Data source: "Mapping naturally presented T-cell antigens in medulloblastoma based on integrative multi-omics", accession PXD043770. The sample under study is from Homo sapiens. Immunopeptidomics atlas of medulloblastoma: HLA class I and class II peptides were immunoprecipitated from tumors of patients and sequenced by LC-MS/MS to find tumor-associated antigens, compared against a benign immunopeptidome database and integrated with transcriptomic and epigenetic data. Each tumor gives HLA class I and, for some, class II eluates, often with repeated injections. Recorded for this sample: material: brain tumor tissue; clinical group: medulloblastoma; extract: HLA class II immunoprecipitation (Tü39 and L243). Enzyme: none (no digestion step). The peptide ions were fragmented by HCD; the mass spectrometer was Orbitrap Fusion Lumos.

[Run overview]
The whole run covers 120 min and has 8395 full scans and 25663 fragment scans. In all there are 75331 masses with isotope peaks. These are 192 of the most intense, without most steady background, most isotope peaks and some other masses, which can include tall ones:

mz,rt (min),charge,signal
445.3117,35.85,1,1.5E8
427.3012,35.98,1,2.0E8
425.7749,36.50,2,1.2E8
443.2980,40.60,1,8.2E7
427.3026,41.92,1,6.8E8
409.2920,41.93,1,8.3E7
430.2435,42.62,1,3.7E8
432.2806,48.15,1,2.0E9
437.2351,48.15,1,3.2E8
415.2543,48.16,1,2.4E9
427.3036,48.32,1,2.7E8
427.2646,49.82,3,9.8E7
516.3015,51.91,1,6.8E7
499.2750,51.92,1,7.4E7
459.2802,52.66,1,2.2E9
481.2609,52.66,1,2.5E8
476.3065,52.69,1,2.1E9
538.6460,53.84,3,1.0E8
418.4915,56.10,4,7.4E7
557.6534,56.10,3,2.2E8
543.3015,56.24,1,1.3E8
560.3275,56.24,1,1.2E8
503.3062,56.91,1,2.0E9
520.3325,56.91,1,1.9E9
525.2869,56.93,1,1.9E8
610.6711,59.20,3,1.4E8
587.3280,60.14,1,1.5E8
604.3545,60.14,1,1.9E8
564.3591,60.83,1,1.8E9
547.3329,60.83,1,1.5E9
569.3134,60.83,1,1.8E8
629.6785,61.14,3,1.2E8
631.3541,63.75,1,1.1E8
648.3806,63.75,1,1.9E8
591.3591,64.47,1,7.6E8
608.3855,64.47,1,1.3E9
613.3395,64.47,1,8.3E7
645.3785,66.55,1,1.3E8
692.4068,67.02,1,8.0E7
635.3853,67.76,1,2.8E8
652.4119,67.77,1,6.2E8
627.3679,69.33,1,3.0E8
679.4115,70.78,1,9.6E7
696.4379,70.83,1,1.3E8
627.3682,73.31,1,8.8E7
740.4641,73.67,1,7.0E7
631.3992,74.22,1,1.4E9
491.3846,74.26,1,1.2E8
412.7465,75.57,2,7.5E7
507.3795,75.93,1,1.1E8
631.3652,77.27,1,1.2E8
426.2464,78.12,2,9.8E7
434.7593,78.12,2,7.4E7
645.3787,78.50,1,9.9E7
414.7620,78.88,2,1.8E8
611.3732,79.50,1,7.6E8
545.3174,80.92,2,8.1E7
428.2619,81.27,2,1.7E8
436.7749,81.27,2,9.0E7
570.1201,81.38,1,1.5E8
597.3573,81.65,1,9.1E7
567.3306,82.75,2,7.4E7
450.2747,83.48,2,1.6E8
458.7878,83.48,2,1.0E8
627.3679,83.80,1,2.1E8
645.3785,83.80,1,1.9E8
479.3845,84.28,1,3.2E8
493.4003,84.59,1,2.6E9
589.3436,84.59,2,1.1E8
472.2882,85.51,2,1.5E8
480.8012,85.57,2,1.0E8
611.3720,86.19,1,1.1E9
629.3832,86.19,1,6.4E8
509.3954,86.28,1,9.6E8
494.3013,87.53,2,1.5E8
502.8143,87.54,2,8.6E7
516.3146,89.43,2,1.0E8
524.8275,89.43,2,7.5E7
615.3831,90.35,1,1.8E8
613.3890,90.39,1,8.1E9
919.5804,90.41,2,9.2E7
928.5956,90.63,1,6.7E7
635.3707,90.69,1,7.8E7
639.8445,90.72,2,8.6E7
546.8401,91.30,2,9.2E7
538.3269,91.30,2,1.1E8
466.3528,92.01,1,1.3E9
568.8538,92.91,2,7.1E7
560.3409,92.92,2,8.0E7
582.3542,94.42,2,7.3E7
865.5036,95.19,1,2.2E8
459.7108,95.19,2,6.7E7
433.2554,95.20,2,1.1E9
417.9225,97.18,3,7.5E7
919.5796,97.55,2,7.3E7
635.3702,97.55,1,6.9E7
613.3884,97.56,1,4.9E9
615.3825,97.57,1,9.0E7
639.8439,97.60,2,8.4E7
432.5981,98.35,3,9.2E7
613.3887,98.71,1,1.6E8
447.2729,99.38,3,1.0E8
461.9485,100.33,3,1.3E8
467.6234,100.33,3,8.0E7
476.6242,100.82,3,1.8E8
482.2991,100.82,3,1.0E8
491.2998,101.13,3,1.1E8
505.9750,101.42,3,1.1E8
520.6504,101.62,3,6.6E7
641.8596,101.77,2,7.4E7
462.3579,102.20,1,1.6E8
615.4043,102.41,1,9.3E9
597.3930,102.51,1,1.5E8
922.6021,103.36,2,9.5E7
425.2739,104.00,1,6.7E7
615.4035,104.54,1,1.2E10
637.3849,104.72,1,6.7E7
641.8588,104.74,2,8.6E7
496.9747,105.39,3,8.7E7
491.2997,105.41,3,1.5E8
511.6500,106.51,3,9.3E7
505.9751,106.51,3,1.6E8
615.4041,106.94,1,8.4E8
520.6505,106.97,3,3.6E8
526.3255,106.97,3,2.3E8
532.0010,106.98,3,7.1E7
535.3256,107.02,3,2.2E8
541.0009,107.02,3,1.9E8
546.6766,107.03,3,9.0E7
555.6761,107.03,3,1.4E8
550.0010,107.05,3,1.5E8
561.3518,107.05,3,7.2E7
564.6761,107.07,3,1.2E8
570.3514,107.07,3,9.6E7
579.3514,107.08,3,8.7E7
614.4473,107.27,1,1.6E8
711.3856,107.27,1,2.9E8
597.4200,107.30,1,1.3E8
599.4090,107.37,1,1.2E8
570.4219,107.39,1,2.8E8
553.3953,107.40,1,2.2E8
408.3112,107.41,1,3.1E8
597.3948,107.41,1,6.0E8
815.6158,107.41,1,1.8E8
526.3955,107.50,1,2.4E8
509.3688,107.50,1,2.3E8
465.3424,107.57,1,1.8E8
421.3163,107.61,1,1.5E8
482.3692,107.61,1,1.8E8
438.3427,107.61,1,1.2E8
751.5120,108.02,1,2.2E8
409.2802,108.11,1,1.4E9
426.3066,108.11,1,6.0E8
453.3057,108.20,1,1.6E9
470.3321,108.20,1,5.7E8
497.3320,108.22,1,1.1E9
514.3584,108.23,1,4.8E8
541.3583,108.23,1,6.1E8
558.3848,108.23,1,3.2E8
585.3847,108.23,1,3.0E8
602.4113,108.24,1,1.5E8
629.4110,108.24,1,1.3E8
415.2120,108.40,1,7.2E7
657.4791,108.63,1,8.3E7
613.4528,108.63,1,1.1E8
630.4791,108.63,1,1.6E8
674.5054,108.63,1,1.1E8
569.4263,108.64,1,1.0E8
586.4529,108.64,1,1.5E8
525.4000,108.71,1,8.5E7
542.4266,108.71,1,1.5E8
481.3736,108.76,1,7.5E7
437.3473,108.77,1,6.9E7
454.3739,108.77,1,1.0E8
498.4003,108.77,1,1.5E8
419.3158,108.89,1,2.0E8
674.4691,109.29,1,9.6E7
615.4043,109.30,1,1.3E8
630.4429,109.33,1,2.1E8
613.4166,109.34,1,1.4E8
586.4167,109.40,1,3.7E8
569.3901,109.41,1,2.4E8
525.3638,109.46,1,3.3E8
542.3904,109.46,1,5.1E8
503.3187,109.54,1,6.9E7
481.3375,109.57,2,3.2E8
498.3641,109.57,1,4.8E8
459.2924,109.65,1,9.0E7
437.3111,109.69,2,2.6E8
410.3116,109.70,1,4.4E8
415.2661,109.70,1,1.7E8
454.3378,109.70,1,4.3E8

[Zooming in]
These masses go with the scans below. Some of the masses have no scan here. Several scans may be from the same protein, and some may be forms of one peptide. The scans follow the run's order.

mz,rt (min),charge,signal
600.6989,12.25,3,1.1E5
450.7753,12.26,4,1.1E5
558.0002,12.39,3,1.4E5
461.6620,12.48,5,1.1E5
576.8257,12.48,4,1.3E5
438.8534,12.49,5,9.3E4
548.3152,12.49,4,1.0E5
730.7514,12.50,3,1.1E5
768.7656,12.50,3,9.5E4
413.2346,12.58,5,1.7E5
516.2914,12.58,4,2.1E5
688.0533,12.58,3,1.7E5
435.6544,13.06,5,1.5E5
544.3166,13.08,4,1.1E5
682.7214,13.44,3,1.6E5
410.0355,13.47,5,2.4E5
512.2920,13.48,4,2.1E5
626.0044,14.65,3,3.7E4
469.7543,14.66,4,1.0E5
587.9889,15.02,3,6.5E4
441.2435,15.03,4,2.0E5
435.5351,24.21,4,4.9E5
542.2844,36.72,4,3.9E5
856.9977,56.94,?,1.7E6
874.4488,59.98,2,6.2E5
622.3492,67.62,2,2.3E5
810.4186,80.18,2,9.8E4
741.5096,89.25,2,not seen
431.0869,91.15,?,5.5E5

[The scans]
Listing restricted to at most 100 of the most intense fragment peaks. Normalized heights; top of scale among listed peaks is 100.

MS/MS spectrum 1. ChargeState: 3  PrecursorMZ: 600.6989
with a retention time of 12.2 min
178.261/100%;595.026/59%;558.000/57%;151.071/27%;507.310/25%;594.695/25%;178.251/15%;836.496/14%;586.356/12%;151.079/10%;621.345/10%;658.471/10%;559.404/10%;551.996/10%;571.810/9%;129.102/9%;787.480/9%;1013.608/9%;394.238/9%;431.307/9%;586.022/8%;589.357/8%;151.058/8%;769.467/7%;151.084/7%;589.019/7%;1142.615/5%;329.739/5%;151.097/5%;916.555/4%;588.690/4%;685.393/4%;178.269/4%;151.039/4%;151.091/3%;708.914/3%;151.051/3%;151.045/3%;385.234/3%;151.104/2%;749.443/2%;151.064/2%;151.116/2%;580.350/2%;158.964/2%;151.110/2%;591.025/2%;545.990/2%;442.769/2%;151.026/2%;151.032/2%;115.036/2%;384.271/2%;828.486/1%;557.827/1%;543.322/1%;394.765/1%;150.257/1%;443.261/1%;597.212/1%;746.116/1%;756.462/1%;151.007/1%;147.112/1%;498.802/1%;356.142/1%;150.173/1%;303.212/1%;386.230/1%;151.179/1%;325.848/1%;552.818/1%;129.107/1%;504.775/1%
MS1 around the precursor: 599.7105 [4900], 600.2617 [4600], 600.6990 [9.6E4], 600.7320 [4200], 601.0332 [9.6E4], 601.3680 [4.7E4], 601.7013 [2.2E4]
What each peak is: {"129.102": "y1-H2O", "147.112": "y1", "303.212": "y2", "329.739": "y5^2", "356.142": "int. PEE", "384.271": "b3", "385.234": "b7-H2O^2", "394.238": "b7^2", "431.307": "y3", "442.769": "b8^2", "507.310": "y8^2", "557.827": "y9^2", "558.000": "y14^3", "559.404": "y4", "571.810": "b10^2", "594.695": "prec-H2O^3", "595.026": "prec-NH3^3", "621.345": "b11^2", "658.471": "y5", "685.393": "b12^2", "708.914": "y12^2", "749.443": "b13^2", "769.467": "b7-H2O", "787.480": "b7", "836.496": "y14^2", "916.555": "y7", "1013.608": "y8", "1142.615": "b10"}
Peptide: KVRKSSTPEEVKKRK
Estimated confidence: 99%
Runners-up: n/a

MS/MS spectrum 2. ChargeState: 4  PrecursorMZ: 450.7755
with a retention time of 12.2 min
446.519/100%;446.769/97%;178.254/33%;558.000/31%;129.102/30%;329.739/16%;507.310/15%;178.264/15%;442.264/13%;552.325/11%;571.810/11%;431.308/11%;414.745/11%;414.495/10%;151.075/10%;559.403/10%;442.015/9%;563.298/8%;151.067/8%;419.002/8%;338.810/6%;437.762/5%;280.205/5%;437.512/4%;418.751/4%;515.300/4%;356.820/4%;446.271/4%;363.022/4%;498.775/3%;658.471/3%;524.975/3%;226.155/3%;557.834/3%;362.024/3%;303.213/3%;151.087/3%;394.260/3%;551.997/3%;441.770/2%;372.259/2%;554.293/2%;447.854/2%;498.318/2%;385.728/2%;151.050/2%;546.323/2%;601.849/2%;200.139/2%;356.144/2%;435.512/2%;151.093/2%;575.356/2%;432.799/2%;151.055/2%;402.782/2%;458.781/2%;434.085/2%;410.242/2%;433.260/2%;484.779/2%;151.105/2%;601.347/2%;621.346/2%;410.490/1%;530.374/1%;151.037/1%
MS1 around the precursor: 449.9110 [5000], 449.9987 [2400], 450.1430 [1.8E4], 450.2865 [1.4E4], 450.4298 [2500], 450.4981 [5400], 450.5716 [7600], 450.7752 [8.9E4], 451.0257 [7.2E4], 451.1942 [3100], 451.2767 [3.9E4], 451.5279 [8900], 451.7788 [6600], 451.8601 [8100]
Same neutral mass as scan 1, in a different charge state and at about the same time. Recurring here: scan 1's y2, y3, y4, y5, y5^2, y8^2, y9^2 and y14^3.
What each peak is: {"129.102": "y1-H2O", "280.205": "y4^2", "303.213": "y2", "329.739": "y5^2", "356.144": "int. PEE", "385.728": "b7-NH3^2", "394.260": "y6^2", "418.751": "y14^4", "419.002": "y14^4 iso1", "431.308": "y3", "446.271": "prec-H2O^4", "446.519": "prec-NH3^4", "446.769": "prec-NH3^4 iso1", "458.781": "y7^2", "498.775": "b9-NH3^2", "507.310": "y8^2", "524.975": "y13^3", "551.997": "b14^3", "557.834": "y9^2", "558.000": "y14^3", "559.403": "y4", "563.298": "b10-NH3^2", "571.810": "b10^2", "601.347": "y10^2", "601.849": "y10^2 iso1", "621.346": "b11^2", "658.471": "y5"}
Peptide: KVRKSSTPEEVKKRK
Estimated confidence: 99%
Runners-up: n/a

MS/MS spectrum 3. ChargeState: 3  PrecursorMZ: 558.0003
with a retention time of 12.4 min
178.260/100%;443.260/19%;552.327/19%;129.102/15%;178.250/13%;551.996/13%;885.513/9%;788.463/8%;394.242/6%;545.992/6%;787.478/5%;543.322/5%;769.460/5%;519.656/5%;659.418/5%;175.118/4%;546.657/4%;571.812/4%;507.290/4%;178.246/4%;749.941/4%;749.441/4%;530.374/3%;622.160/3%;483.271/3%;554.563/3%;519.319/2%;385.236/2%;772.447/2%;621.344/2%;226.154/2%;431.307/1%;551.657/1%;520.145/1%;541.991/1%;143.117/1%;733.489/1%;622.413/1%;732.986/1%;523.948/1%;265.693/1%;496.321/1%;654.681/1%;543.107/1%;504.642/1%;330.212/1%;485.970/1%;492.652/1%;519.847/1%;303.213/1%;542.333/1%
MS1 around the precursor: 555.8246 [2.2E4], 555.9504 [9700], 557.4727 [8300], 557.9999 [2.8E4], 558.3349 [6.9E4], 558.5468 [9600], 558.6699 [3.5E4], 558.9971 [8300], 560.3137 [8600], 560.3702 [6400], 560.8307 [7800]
Compared with scan 2, the neutral mass is about 128.09 Da lighter. The peaks in common include that scan's b10^2 and b11^2. Shifted by that mass, divided by the ion's charge: scan 2's y2 to 175.118 (y1 here), y3 to 303.213 (y2 here), y4 to 431.307 (y3 here), y5 to 530.374 (y4 here), y5^2 to 265.693 (y4^2 here).
What each peak is: {"175.118": "y1", "265.693": "y4^2", "303.213": "y2", "330.212": "y5^2", "385.236": "b7-H2O^2", "394.242": "b7^2", "431.307": "y3", "443.260": "y7^2", "507.290": "b9^2", "530.374": "y4", "551.996": "prec-H2O^3", "552.327": "prec-NH3^3", "571.812": "b10^2", "621.344": "b11^2", "659.418": "y5", "749.441": "b13^2", "749.941": "b13^2 iso1", "769.460": "b7-H2O", "772.447": "y13^2", "787.478": "b7", "788.463": "y6", "885.513": "y7"}
Peptide: KVRKSSTPEEVKKR
Estimated confidence: 99%
Runners-up: n/a

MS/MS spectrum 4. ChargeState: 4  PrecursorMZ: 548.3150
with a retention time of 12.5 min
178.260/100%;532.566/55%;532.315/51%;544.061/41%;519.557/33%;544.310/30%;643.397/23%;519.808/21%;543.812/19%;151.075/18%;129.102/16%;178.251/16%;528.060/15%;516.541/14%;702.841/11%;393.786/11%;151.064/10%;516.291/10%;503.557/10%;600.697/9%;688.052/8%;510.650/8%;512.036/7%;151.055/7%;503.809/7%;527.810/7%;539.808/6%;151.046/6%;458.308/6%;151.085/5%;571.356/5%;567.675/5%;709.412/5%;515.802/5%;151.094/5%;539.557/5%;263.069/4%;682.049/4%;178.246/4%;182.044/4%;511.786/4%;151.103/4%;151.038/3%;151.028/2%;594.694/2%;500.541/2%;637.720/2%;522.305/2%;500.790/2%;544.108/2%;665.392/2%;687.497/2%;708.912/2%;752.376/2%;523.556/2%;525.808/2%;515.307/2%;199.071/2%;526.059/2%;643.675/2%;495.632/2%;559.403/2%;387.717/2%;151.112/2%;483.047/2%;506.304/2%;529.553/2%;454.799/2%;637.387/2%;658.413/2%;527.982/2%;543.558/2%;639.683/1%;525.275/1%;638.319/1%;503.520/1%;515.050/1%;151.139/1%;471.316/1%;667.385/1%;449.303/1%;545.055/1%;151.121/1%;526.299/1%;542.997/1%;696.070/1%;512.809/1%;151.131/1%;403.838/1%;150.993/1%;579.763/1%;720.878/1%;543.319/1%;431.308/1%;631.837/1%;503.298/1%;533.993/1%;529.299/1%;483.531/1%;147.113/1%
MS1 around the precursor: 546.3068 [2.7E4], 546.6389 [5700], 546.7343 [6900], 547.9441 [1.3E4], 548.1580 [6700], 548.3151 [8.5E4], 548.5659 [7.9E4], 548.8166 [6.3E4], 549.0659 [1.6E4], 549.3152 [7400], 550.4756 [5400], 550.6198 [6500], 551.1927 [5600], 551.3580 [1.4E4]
What each peak is: {"129.102": "y1-H2O", "147.113": "y1", "199.071": "b2-CH4SO", "263.069": "b2", "387.717": "b6^2", "393.786": "y6^2", "431.308": "y3", "449.303": "y7-H2O^2", "458.308": "y7^2", "519.557": "y17^4", "519.808": "y17^4 iso1", "525.275": "b9^2", "532.315": "prec-CH4SO^4", "532.566": "prec-CH4SO^4 iso1", "543.812": "prec-H2O^4", "544.061": "prec-NH3^4", "544.310": "prec-NH3^4 iso1", "559.403": "y4", "567.675": "y14^3", "571.356": "y9^2", "600.697": "y15^3", "638.319": "b11^2", "643.397": "y16^3", "665.392": "y11^2", "682.049": "b17^3", "687.497": "y5", "702.841": "b12^2", "708.912": "y12^2", "752.376": "b13^2"}
Peptide: DM(ox)KVRKSSTPEEVKKRKK
Estimated confidence: 99%
Runners-up: n/a

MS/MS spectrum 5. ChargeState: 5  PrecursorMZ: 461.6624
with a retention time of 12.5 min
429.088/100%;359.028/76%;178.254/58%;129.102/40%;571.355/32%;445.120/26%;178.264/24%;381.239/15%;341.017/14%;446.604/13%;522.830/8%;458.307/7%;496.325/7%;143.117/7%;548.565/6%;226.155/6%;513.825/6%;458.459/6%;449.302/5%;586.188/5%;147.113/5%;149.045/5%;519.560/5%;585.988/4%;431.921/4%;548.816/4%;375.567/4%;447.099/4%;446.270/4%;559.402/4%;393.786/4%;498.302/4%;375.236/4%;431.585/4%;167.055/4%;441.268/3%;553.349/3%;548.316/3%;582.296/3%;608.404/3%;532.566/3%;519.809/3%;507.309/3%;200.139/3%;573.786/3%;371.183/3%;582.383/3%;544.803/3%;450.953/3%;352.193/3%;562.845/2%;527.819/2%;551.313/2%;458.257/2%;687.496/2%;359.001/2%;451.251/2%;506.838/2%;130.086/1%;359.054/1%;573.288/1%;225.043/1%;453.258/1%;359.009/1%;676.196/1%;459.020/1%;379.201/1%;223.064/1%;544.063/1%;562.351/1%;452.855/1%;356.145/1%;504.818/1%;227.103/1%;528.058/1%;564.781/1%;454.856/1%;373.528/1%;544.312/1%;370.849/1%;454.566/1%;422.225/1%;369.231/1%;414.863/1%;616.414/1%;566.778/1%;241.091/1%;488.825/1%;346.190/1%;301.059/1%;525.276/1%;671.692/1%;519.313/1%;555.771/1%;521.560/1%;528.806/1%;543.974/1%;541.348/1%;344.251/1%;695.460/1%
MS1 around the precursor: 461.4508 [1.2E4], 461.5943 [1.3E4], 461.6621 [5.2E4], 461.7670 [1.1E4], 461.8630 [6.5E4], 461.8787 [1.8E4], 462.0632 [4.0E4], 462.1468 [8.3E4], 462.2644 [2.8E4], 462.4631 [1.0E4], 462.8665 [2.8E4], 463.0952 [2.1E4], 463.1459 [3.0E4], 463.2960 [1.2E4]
Relative to scan 4, this peptide measures about 114.04 Da heavier. Shared peaks include that scan's y1, y4, y5, y6^2, y7^2 and y9^2. Shifted by that mass, divided by the ion's charge: scan 4's b9^2 to 582.296 (b10^2 here).
What each peak is: {"129.102": "y1-H2O", "130.086": "y1-NH3", "147.113": "y1", "344.251": "y5^2", "381.239": "y9^3", "393.786": "y6^2", "449.302": "y7-H2O^2", "458.257": "prec-NH3^5", "458.307": "y7^2", "458.459": "prec-NH3^5 iso1", "513.825": "y8-H2O^2", "522.830": "y8^2", "559.402": "y4", "562.351": "y9-H2O^2", "562.845": "y9-NH3^2", "571.355": "y9^2", "573.288": "b10-H2O^2", "573.786": "b10-NH3^2", "582.296": "b10^2", "687.496": "y5"}
Peptide: NDM(ox)KVRKSSTPEEVKKRKK
Estimated confidence: 90%
Runners-up: n/a

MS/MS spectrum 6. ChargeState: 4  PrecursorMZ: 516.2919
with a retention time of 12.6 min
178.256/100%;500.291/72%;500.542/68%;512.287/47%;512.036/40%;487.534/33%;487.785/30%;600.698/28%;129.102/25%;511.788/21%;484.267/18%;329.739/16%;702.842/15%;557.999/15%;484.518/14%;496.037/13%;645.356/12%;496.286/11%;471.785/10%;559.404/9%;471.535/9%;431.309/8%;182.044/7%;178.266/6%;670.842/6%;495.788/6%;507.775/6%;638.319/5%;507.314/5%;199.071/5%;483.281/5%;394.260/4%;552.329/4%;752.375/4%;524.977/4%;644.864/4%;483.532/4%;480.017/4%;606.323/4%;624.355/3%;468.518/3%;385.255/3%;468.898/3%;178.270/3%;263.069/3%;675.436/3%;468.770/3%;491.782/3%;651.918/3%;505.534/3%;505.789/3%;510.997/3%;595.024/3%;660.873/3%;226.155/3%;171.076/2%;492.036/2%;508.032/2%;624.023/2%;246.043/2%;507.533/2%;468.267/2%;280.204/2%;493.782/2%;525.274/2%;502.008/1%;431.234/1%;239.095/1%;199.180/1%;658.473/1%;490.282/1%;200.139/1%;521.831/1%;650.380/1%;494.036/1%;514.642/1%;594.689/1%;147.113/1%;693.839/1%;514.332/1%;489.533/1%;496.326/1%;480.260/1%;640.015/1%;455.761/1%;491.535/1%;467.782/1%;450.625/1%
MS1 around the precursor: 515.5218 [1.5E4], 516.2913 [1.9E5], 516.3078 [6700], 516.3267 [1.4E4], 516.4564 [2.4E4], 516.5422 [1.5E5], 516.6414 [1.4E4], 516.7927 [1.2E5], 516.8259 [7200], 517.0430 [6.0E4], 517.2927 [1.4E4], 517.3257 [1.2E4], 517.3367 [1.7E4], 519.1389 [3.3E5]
Compared with scan 4, the neutral mass is about 128.09 Da lighter. Shared peaks include scan 4's b2, b9^2, b11^2, b12^2, b13^2 and y1. Moved by the same mass, divided by the ion's charge: scan 4's y4 to 431.309 (y3 here), y5 to 559.404 (y4 here), y6^2 to 329.739 (y5^2 here), y7^2 to 394.260 (y6^2 here), y9^2 to 507.314 (y8^2 here).
What each peak is: {"129.102": "y1-H2O", "147.113": "y1", "199.071": "b2-CH4SO", "263.069": "b2", "280.204": "y4^2", "329.739": "y5^2", "385.255": "y6-H2O^2", "394.260": "y6^2", "431.234": "b7^2", "431.309": "y3", "468.898": "b12^3", "487.534": "y16^4", "487.785": "y16^4 iso1", "500.291": "prec-CH4SO^4", "500.542": "prec-CH4SO^4 iso1", "507.314": "y8^2", "511.788": "prec-H2O^4", "512.036": "prec-NH3^4", "512.287": "prec-NH3^4 iso1", "524.977": "y13^3", "525.274": "b9^2", "557.999": "y14^3", "559.404": "y4", "600.698": "y15^3", "638.319": "b11^2", "644.864": "y11^2", "658.473": "y5", "693.839": "b12-H2O^2", "702.842": "b12^2", "752.375": "b13^2"}
Peptide: DM(ox)KVRKSSTPEEVKKRK
Estimated confidence: 99%
Runners-up: n/a

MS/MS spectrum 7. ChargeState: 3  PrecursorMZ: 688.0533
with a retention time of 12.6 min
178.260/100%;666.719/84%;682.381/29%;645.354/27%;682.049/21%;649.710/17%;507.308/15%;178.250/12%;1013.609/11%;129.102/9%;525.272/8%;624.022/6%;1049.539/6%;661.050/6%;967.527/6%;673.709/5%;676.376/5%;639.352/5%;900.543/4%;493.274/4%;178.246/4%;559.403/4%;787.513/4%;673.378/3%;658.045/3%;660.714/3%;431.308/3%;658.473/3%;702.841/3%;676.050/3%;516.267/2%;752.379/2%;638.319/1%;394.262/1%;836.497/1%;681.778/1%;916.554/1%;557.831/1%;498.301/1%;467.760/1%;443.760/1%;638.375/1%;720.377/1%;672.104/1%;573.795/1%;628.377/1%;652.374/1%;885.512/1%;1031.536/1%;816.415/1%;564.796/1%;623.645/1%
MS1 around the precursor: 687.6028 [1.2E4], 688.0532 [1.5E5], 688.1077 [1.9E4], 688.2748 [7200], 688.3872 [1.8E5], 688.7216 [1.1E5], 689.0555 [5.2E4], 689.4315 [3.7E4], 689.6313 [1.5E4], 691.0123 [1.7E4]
Same neutral mass as scan 6, in a different charge state and at about the same time. Recurring here: scan 6's b11^2, b12^2, b13^2, y3, y4, y5, y6^2 and y8^2.
What each peak is: {"129.102": "y1-H2O", "394.262": "y6^2", "431.308": "y3", "498.301": "y8-H2O^2", "507.308": "y8^2", "516.267": "b9-H2O^2", "525.272": "b9^2", "557.831": "y9^2", "559.403": "y4", "564.796": "b10-H2O^2", "573.795": "b10^2", "638.319": "b11^2", "649.710": "y16^3", "658.473": "y5", "666.719": "prec-CH4SO^3", "682.049": "prec-H2O^3", "682.381": "prec-NH3^3", "702.841": "b12^2", "752.379": "b13^2", "787.513": "y6", "816.415": "b14^2", "836.497": "y14^2", "900.543": "y15^2", "916.554": "y7", "1013.609": "y8", "1031.536": "b9-H2O", "1049.539": "b9"}
Peptide: DM(ox)KVRKSSTPEEVKKRK
Estimated confidence: 99%
Runners-up: n/a

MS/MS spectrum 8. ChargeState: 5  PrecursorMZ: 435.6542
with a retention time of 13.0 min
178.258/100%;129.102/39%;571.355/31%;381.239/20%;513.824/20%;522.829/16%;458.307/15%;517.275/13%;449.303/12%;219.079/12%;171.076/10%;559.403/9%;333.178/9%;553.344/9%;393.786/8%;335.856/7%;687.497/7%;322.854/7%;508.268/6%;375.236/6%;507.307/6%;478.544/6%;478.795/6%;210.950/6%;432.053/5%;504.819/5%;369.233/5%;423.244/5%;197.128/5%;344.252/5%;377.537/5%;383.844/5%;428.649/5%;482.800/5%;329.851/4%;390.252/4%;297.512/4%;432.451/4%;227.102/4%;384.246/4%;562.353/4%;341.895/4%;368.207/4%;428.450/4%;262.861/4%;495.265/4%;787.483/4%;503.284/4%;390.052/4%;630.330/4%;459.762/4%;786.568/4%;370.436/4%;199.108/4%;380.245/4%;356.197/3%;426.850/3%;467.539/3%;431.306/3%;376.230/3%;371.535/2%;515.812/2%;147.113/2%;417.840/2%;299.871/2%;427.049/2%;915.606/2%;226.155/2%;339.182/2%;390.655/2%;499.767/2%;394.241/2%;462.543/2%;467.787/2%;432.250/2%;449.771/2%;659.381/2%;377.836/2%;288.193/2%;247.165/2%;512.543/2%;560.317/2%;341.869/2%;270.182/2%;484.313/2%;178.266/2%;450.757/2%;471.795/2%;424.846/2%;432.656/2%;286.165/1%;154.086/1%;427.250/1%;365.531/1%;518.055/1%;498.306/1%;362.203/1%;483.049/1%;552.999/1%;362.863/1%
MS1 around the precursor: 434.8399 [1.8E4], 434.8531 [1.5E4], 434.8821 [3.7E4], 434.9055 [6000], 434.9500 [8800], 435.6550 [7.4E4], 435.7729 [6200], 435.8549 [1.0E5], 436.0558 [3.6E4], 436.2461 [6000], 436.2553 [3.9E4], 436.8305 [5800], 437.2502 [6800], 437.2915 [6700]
Relative to scan 4, the neutral mass is about 16.00 Da lighter. Shared peaks include that scan's y1, y3, y4, y5, y6^2, y7^2 and y9^2. Moved by the same mass, divided by the ion's charge: scan 4's b9^2 to 517.275.
What each peak is: {"129.102": "y1-H2O", "147.113": "y1", "219.079": "a2", "262.861": "y6^3", "344.252": "y5^2", "377.537": "b10^3", "381.239": "y9^3", "393.786": "y6^2", "431.306": "y3", "432.053": "prec-H2O^5", "432.250": "prec-NH3^5", "432.451": "prec-NH3^5 iso1", "432.656": "prec-NH3^5 iso2", "449.303": "y7-H2O^2", "458.307": "y7^2", "508.268": "b9-H2O^2", "513.824": "y8-H2O^2", "517.275": "b9^2", "522.829": "y8^2", "559.403": "y4", "562.353": "y9-H2O^2", "571.355": "y9^2", "687.497": "y5", "786.568": "y6", "915.606": "y7"}
Peptide: DMKVRKSSTPEEVKKRKK
Estimated confidence: 99%
Runners-up: n/a

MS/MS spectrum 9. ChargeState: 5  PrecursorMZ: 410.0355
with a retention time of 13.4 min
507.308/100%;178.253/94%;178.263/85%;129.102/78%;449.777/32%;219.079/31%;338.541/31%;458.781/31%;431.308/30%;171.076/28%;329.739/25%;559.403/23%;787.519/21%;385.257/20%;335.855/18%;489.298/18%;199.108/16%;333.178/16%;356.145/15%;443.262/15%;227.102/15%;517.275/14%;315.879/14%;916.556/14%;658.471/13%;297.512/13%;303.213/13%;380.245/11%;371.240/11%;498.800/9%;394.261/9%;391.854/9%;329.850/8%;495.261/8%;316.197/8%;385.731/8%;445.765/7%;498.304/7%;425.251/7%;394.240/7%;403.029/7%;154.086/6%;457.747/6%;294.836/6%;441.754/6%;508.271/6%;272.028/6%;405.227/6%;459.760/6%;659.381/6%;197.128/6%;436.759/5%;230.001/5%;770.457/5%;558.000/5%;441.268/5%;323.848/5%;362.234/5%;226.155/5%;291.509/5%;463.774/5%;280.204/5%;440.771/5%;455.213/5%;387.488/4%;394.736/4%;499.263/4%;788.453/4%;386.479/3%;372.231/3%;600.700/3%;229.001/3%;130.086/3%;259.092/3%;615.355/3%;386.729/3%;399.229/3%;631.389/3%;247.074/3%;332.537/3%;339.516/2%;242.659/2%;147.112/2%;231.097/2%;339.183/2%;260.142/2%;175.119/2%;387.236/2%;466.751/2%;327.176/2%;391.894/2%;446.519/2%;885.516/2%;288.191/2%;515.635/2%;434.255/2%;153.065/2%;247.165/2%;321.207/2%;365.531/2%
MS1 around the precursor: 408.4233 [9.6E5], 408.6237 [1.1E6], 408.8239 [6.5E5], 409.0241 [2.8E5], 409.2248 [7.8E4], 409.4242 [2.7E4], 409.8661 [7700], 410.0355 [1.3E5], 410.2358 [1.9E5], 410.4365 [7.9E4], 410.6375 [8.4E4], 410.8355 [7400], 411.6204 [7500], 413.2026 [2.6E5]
Relative to scan 7, this peptide measures about 16.00 Da lighter. The peaks in common include scan 7's y3, y4, y5, y6, y6^2, y7 and y8^2. Shifted by that mass, divided by the ion's charge: that scan's b9^2 to 517.275.
What each peak is: {"129.102": "y1-H2O", "130.086": "y1-NH3", "147.112": "y1", "199.108": "int. TP", "219.079": "a2", "227.102": "int. PE", "231.097": "int. EE-CO", "247.074": "b2", "259.092": "int. EE", "260.142": "int. MK", "280.204": "y4^2", "303.213": "y2", "329.739": "y5^2", "338.541": "y8^3", "356.145": "int. PEE", "385.257": "y6-H2O^2", "394.261": "y6^2", "431.308": "y3", "449.777": "y7-H2O^2", "455.213": "int. PEEV", "457.747": "b8-H2O^2", "458.781": "y7^2", "466.751": "b8^2", "498.304": "y8-H2O^2", "498.800": "y8-NH3^2", "507.308": "y8^2", "508.271": "b9-H2O^2", "517.275": "b9^2", "558.000": "y14^3", "559.403": "y4", "600.700": "y15^3", "658.471": "y5", "787.519": "y6", "916.556": "y7"}
Peptide: DMKVRKSSTPEEVKKRK
Estimated confidence: 99%
Runners-up: n/a

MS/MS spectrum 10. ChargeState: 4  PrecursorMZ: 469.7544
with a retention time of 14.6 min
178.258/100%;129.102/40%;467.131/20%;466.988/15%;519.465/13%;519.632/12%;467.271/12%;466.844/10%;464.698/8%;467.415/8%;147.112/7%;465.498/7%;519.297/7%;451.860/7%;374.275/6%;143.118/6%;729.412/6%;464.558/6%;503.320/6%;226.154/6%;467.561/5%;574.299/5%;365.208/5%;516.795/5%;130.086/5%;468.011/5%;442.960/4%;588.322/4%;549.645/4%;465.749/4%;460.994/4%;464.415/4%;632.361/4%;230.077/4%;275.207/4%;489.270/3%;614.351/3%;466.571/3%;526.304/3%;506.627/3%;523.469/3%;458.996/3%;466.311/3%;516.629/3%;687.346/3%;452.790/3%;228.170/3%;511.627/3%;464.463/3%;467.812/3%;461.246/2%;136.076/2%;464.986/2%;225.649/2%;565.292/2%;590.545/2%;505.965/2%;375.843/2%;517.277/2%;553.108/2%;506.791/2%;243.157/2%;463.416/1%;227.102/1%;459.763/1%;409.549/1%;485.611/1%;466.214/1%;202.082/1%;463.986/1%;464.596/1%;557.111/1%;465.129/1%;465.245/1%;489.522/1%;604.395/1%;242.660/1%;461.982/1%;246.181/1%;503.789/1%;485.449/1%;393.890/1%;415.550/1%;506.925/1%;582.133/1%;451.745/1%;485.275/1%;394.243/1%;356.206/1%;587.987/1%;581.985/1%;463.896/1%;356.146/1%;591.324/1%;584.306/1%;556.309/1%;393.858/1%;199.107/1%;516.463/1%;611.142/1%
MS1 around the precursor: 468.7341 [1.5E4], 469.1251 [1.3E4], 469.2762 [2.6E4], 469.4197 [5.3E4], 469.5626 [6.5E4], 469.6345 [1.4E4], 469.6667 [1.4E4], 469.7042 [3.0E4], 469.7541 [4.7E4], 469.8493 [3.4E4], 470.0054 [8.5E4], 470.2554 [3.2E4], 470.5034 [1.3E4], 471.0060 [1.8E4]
What each peak is: {"129.102": "y1-H2O", "130.086": "y1-NH3", "147.112": "y1", "202.082": "a2", "230.077": "b2", "243.157": "y4-H2O^2", "275.207": "y2", "356.206": "y6-H2O^2", "365.208": "y6^2", "374.275": "y3", "415.550": "b11^3", "465.498": "prec-NH3^4", "465.749": "prec-NH3^4 iso1", "503.320": "y4", "505.965": "y13^3", "549.645": "y14^3", "565.292": "b10-H2O^2", "574.299": "b10^2", "587.987": "y15^3", "614.351": "y5-H2O", "632.361": "y5", "687.346": "b12^2", "729.412": "y6"}
Peptide: NDMKVRKSSTPEEVKK
Estimated confidence: 99%
Runners-up: n/a

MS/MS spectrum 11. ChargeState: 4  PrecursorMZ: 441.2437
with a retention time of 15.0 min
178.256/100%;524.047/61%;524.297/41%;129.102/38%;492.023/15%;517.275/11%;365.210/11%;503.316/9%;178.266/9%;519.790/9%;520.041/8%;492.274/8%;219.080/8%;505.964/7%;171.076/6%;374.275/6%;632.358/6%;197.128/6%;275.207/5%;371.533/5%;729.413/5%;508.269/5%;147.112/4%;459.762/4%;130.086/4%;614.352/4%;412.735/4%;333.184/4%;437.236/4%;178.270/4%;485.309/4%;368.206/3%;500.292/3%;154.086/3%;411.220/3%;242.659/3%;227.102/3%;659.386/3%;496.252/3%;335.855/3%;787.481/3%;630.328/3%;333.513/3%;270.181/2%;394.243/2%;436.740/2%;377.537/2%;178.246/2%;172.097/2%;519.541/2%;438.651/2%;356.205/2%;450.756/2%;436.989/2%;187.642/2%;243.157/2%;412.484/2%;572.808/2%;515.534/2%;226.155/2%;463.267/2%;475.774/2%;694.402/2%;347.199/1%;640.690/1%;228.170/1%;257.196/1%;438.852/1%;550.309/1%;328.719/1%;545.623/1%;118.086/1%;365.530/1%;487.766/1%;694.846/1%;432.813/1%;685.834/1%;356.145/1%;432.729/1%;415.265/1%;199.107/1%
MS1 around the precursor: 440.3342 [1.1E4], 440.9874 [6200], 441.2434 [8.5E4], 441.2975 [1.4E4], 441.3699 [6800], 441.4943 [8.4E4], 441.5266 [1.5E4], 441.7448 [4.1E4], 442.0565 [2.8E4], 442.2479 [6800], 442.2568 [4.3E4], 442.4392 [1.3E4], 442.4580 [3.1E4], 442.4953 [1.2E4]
Compared with scan 10, the neutral mass is about 114.04 Da lighter. Shared peaks include that scan's y1, y2, y3, y4, y5, y6, y6^2 and y13^3. Shifted by that mass, divided by the ion's charge: scan 10's b10^2 to 517.275 (b9^2 here), b11^3 to 377.537 (b10^3 here).
What each peak is: {"129.102": "y1-H2O", "130.086": "y1-NH3", "147.112": "y1", "187.642": "y3^2", "219.080": "a2", "243.157": "y4-H2O^2", "257.196": "y2-H2O", "275.207": "y2", "356.145": "int. PEE", "356.205": "y6-H2O^2", "365.210": "y6^2", "374.275": "y3", "377.537": "b10^3", "412.484": "y14^4", "412.735": "y14^4 iso1", "436.740": "prec-H2O^4", "436.989": "prec-NH3^4", "437.236": "prec-NH3^4 iso1", "463.267": "y12^3", "485.309": "y4-H2O", "503.316": "y4", "505.964": "y13^3", "508.269": "b9-H2O^2", "517.275": "b9^2", "614.352": "y5-H2O", "632.358": "y5", "685.834": "b12-H2O^2", "694.402": "y12^2", "694.846": "b12^2", "729.413": "y6"}
Peptide: DMKVRKSSTPEEVKK
Estimated confidence: 99%
Runners-up: n/a

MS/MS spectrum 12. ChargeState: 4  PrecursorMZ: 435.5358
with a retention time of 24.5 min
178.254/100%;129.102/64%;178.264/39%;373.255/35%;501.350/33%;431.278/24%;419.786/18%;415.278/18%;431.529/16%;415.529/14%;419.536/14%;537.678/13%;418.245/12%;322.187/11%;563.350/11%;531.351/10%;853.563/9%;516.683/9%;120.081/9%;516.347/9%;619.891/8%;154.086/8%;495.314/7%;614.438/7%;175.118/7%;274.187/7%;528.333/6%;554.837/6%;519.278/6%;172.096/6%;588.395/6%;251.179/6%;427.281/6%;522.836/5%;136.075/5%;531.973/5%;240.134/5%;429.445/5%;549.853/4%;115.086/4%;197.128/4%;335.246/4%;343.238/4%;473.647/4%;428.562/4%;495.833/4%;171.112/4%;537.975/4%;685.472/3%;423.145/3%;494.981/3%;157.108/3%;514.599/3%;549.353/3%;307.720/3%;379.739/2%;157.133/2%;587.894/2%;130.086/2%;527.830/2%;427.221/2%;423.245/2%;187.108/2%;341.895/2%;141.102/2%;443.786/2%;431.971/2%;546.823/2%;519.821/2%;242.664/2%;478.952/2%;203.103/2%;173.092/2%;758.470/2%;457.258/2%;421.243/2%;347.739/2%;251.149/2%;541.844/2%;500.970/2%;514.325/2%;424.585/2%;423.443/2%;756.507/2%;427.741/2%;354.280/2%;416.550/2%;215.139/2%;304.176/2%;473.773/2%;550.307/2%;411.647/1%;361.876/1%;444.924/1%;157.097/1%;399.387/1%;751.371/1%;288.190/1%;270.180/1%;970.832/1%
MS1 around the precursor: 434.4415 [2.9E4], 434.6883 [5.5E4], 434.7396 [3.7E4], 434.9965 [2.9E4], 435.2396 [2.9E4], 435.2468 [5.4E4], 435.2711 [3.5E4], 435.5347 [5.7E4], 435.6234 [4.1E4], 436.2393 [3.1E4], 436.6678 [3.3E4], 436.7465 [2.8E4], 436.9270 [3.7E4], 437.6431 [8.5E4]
What each peak is: {"129.102": "b2^2", "157.108": "y1-H2O", "175.118": "y1", "240.134": "int. PAA", "242.664": "y4-NH3^2", "251.179": "y4^2", "274.187": "y2", "307.720": "y5^2", "343.238": "y6^2", "373.255": "y3", "419.536": "prec-CH4SO^4", "419.786": "prec-CH4SO^4 iso1", "427.281": "y8^2", "431.278": "prec-NH3^4", "431.529": "prec-NH3^4 iso1", "443.786": "b7^2", "494.981": "y13^3", "501.350": "y4", "527.830": "b9^2", "537.678": "y14^3", "554.837": "b10-NH3^2", "563.350": "b10^2", "614.438": "y5", "619.891": "b11^2", "685.472": "y6", "756.507": "y7", "853.563": "y8"}
Peptide: KKKRM(ox)VVPAALKVVR
Estimated confidence: 99%
Runners-up: n/a

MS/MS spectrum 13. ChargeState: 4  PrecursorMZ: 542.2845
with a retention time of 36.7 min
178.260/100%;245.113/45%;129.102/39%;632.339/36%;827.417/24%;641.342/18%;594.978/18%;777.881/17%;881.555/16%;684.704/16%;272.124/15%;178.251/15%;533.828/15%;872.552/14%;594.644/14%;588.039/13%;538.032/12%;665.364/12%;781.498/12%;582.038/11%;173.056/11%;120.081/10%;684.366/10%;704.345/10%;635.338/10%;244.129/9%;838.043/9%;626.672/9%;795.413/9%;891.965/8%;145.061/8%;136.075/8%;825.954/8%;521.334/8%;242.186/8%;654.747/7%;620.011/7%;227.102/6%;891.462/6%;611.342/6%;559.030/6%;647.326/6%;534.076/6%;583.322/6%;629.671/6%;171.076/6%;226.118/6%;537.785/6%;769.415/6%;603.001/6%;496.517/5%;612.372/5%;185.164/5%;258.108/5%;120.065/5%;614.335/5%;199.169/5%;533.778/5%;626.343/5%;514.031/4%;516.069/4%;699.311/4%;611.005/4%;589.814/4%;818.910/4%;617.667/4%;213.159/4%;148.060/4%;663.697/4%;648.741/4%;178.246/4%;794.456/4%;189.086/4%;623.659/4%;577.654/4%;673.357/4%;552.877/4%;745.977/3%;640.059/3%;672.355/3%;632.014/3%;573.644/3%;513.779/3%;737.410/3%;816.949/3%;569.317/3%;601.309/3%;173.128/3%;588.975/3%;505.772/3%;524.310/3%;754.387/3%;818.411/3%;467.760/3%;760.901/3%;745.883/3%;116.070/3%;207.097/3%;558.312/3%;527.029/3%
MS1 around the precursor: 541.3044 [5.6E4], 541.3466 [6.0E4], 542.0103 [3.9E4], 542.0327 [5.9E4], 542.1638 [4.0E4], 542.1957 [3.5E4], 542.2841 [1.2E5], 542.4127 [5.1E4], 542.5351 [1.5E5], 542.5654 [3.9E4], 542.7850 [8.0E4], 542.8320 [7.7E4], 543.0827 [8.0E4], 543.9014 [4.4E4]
What each peak is: {"120.081": "F immonium", "145.061": "a2", "148.060": "y1", "173.056": "b2", "227.102": "y2-H2O", "244.129": "a3", "245.113": "y2", "272.124": "b3", "537.785": "prec-H2O^4", "538.032": "prec-NH3^4", "589.814": "y10^2", "594.644": "y15^3", "594.978": "y15^3 iso1", "612.372": "b6", "632.339": "y16^3", "641.342": "b17^3", "647.326": "y11^2", "665.364": "y17^3", "684.366": "y18^3", "684.704": "y18^3 iso1", "704.345": "y12^2", "745.883": "y13-CH4SO^2", "777.881": "y13^2", "795.413": "y14-CH4SO^2", "818.411": "y14-H2O^2", "818.910": "y14-H2O^2 iso1", "827.417": "y14^2", "891.462": "y15^2", "891.965": "y15^2 iso1"}
Peptide: DGVIKVFNDM(ox)KVRKSSTPE
Estimated confidence: 99%
Runners-up: n/a

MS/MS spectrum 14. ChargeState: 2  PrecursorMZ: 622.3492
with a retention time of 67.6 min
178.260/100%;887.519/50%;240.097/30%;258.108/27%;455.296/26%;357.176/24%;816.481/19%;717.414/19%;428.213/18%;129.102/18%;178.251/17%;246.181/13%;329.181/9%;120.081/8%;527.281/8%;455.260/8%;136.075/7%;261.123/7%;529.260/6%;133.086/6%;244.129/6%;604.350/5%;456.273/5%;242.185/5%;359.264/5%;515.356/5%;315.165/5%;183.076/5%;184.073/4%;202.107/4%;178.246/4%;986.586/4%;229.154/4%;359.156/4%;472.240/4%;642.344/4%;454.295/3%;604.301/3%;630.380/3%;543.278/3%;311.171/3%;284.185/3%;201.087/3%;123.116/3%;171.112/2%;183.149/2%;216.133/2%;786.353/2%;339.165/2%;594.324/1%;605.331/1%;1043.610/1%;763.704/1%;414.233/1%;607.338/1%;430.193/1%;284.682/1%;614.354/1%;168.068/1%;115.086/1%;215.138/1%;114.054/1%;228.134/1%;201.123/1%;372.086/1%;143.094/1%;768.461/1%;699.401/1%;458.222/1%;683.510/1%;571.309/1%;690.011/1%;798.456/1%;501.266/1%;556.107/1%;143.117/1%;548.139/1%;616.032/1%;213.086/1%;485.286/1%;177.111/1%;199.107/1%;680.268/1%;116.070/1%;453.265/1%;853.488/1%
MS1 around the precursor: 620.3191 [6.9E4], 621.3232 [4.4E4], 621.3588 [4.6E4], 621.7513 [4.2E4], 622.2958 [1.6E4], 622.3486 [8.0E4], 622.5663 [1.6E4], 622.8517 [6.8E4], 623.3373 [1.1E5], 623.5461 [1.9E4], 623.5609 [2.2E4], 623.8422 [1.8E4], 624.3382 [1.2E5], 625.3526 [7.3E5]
What each peak is: {"114.054": "b1", "143.117": "int. VA-CO", "171.112": "int. VA", "183.076": "b2-H2O", "201.087": "b2", "228.134": "int. GVA", "229.154": "y2-NH3", "240.097": "b3-H2O", "242.185": "int. IK", "244.129": "int. SGV", "246.181": "y2", "258.108": "b3", "315.165": "int. SGVA", "329.181": "a4", "339.165": "b4-H2O", "357.176": "b4", "359.156": "int. VSDG", "359.264": "y3", "428.213": "b5", "485.286": "y10-NH3^2", "515.356": "y5", "527.281": "b6", "630.380": "y6", "699.401": "y7-H2O", "717.414": "y7", "816.481": "y8", "887.519": "y9", "986.586": "y10", "1043.610": "y11"}
Peptide: (ac)-ASGVAVSDGVIKV
Estimated confidence: 99%
Runners-up: n/a

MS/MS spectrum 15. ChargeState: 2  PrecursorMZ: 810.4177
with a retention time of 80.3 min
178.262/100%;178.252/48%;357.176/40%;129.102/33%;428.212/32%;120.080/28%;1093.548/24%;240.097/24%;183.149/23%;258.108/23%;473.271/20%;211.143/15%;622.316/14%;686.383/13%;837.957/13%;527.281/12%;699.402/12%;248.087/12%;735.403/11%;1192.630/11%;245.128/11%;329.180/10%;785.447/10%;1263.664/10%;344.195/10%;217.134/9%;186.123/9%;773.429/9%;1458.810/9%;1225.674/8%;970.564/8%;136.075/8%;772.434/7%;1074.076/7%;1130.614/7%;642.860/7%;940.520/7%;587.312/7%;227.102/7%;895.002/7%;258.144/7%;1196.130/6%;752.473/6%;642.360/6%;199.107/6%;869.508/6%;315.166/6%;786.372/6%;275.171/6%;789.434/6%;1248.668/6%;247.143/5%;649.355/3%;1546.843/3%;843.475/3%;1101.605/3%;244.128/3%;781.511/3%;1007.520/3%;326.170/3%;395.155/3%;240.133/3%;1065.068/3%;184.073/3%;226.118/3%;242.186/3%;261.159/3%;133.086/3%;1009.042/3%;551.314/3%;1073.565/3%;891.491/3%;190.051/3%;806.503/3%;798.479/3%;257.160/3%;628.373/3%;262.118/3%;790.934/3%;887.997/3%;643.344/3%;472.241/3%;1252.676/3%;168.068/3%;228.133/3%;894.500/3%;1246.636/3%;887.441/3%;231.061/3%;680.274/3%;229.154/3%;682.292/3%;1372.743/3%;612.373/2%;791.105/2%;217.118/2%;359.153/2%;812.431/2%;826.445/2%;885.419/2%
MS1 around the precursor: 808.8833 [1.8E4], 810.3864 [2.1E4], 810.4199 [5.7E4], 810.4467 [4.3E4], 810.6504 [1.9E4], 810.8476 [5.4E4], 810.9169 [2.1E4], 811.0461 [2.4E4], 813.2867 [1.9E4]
Relative to scan 14, the neutral mass is about 376.14 Da heavier. The peaks in common include that scan's b3, b4, b5 and b6. Moved by the same mass: scan 14's y2 to 622.316 (y5 here), y3 to 735.403 (y6 here), y5 to 891.491 (y8 here), y7 to 1093.548 (y10 here), y9 to 1263.664 (y12 here).
What each peak is: {"120.080": "F immonium", "226.118": "int. SGV-H2O", "228.133": "int. GVA", "231.061": "y2-NH3", "240.097": "b3-H2O", "240.133": "int. AVS-H2O", "244.128": "int. SGV", "248.087": "y2", "258.108": "b3", "258.144": "int. AVS", "315.166": "int. SGVA", "329.180": "a4", "357.176": "b4", "359.153": "int. VSDG", "395.155": "y3", "428.212": "b5", "527.281": "b6", "622.316": "y5", "735.403": "y6", "891.491": "y8", "1093.548": "y10", "1225.674": "b13", "1246.636": "y12-NH3", "1263.664": "y12", "1372.743": "b14"}
Peptide: (ac)-ASGVAVSDGVIKVFND
Estimated confidence: 99%
Runners-up: n/a

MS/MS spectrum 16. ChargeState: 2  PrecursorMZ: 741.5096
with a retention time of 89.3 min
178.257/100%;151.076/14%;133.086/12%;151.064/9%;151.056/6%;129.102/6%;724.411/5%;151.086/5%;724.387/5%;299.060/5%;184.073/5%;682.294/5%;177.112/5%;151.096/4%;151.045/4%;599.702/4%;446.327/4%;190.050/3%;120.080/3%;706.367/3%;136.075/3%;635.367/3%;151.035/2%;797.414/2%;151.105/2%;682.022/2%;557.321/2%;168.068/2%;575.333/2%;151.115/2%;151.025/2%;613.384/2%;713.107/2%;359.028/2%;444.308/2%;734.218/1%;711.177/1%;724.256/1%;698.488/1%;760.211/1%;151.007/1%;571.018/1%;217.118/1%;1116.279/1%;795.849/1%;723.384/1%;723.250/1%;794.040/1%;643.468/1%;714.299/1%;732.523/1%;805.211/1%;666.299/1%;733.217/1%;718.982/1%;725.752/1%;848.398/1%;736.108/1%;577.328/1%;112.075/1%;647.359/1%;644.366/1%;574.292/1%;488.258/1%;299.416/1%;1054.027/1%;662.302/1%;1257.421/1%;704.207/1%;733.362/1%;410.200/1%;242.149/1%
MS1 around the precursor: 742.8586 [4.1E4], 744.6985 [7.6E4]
What each peak is: none made
Peptide: not identified

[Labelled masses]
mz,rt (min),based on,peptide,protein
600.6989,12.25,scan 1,KVRKSSTPEEVKKRK,CFL1
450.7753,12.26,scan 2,KVRKSSTPEEVKKRK,CFL1
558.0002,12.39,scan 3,KVRKSSTPEEVKKR,CFL1
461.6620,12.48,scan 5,NDM(ox)KVRKSSTPEEVKKRKK,CFL1
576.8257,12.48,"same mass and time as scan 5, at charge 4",NDM(ox)KVRKSSTPEEVKKRKK,CFL1
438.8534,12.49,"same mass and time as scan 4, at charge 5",DM(ox)KVRKSSTPEEVKKRKK,CFL1
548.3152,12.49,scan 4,DM(ox)KVRKSSTPEEVKKRKK,CFL1
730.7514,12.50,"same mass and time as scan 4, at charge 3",DM(ox)KVRKSSTPEEVKKRKK,CFL1
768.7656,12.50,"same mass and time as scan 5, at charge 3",NDM(ox)KVRKSSTPEEVKKRKK,CFL1
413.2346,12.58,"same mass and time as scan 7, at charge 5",DM(ox)KVRKSSTPEEVKKRK,CFL1
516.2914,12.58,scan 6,DM(ox)KVRKSSTPEEVKKRK,CFL1
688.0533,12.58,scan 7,DM(ox)KVRKSSTPEEVKKRK,CFL1
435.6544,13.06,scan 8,DMKVRKSSTPEEVKKRKK,CFL1
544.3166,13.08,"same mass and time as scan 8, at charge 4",DMKVRKSSTPEEVKKRKK,CFL1
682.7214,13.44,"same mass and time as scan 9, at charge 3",DMKVRKSSTPEEVKKRK,CFL1
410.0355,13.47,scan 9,DMKVRKSSTPEEVKKRK,CFL1
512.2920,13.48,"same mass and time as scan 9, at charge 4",DMKVRKSSTPEEVKKRK,CFL1
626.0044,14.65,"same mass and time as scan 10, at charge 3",NDMKVRKSSTPEEVKK,CFL1
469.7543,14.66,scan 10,NDMKVRKSSTPEEVKK,CFL1
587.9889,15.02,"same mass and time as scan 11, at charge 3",DMKVRKSSTPEEVKK,CFL1
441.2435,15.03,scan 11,DMKVRKSSTPEEVKK,CFL1
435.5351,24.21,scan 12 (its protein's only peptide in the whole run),KKKRM(ox)VVPAALKVVR,RPL13A (or a close relative) (rests on one peptide)
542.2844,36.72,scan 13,DGVIKVFNDM(ox)KVRKSSTPE,CFL1
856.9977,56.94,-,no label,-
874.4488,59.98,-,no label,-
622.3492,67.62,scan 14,(ac)-ASGVAVSDGVIKV,CFL1
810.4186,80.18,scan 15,(ac)-ASGVAVSDGVIKVFND,CFL1
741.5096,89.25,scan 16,no label,-
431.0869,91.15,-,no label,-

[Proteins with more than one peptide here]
- Scans 1, 2, 3, 4, 5, 6, 7, 8, 9, 10, 11, 13, 14 and 15: 10 peptides of Cofilin-1 (CFL1, P23528). These scans cover residues 2-34 of its 166 residues.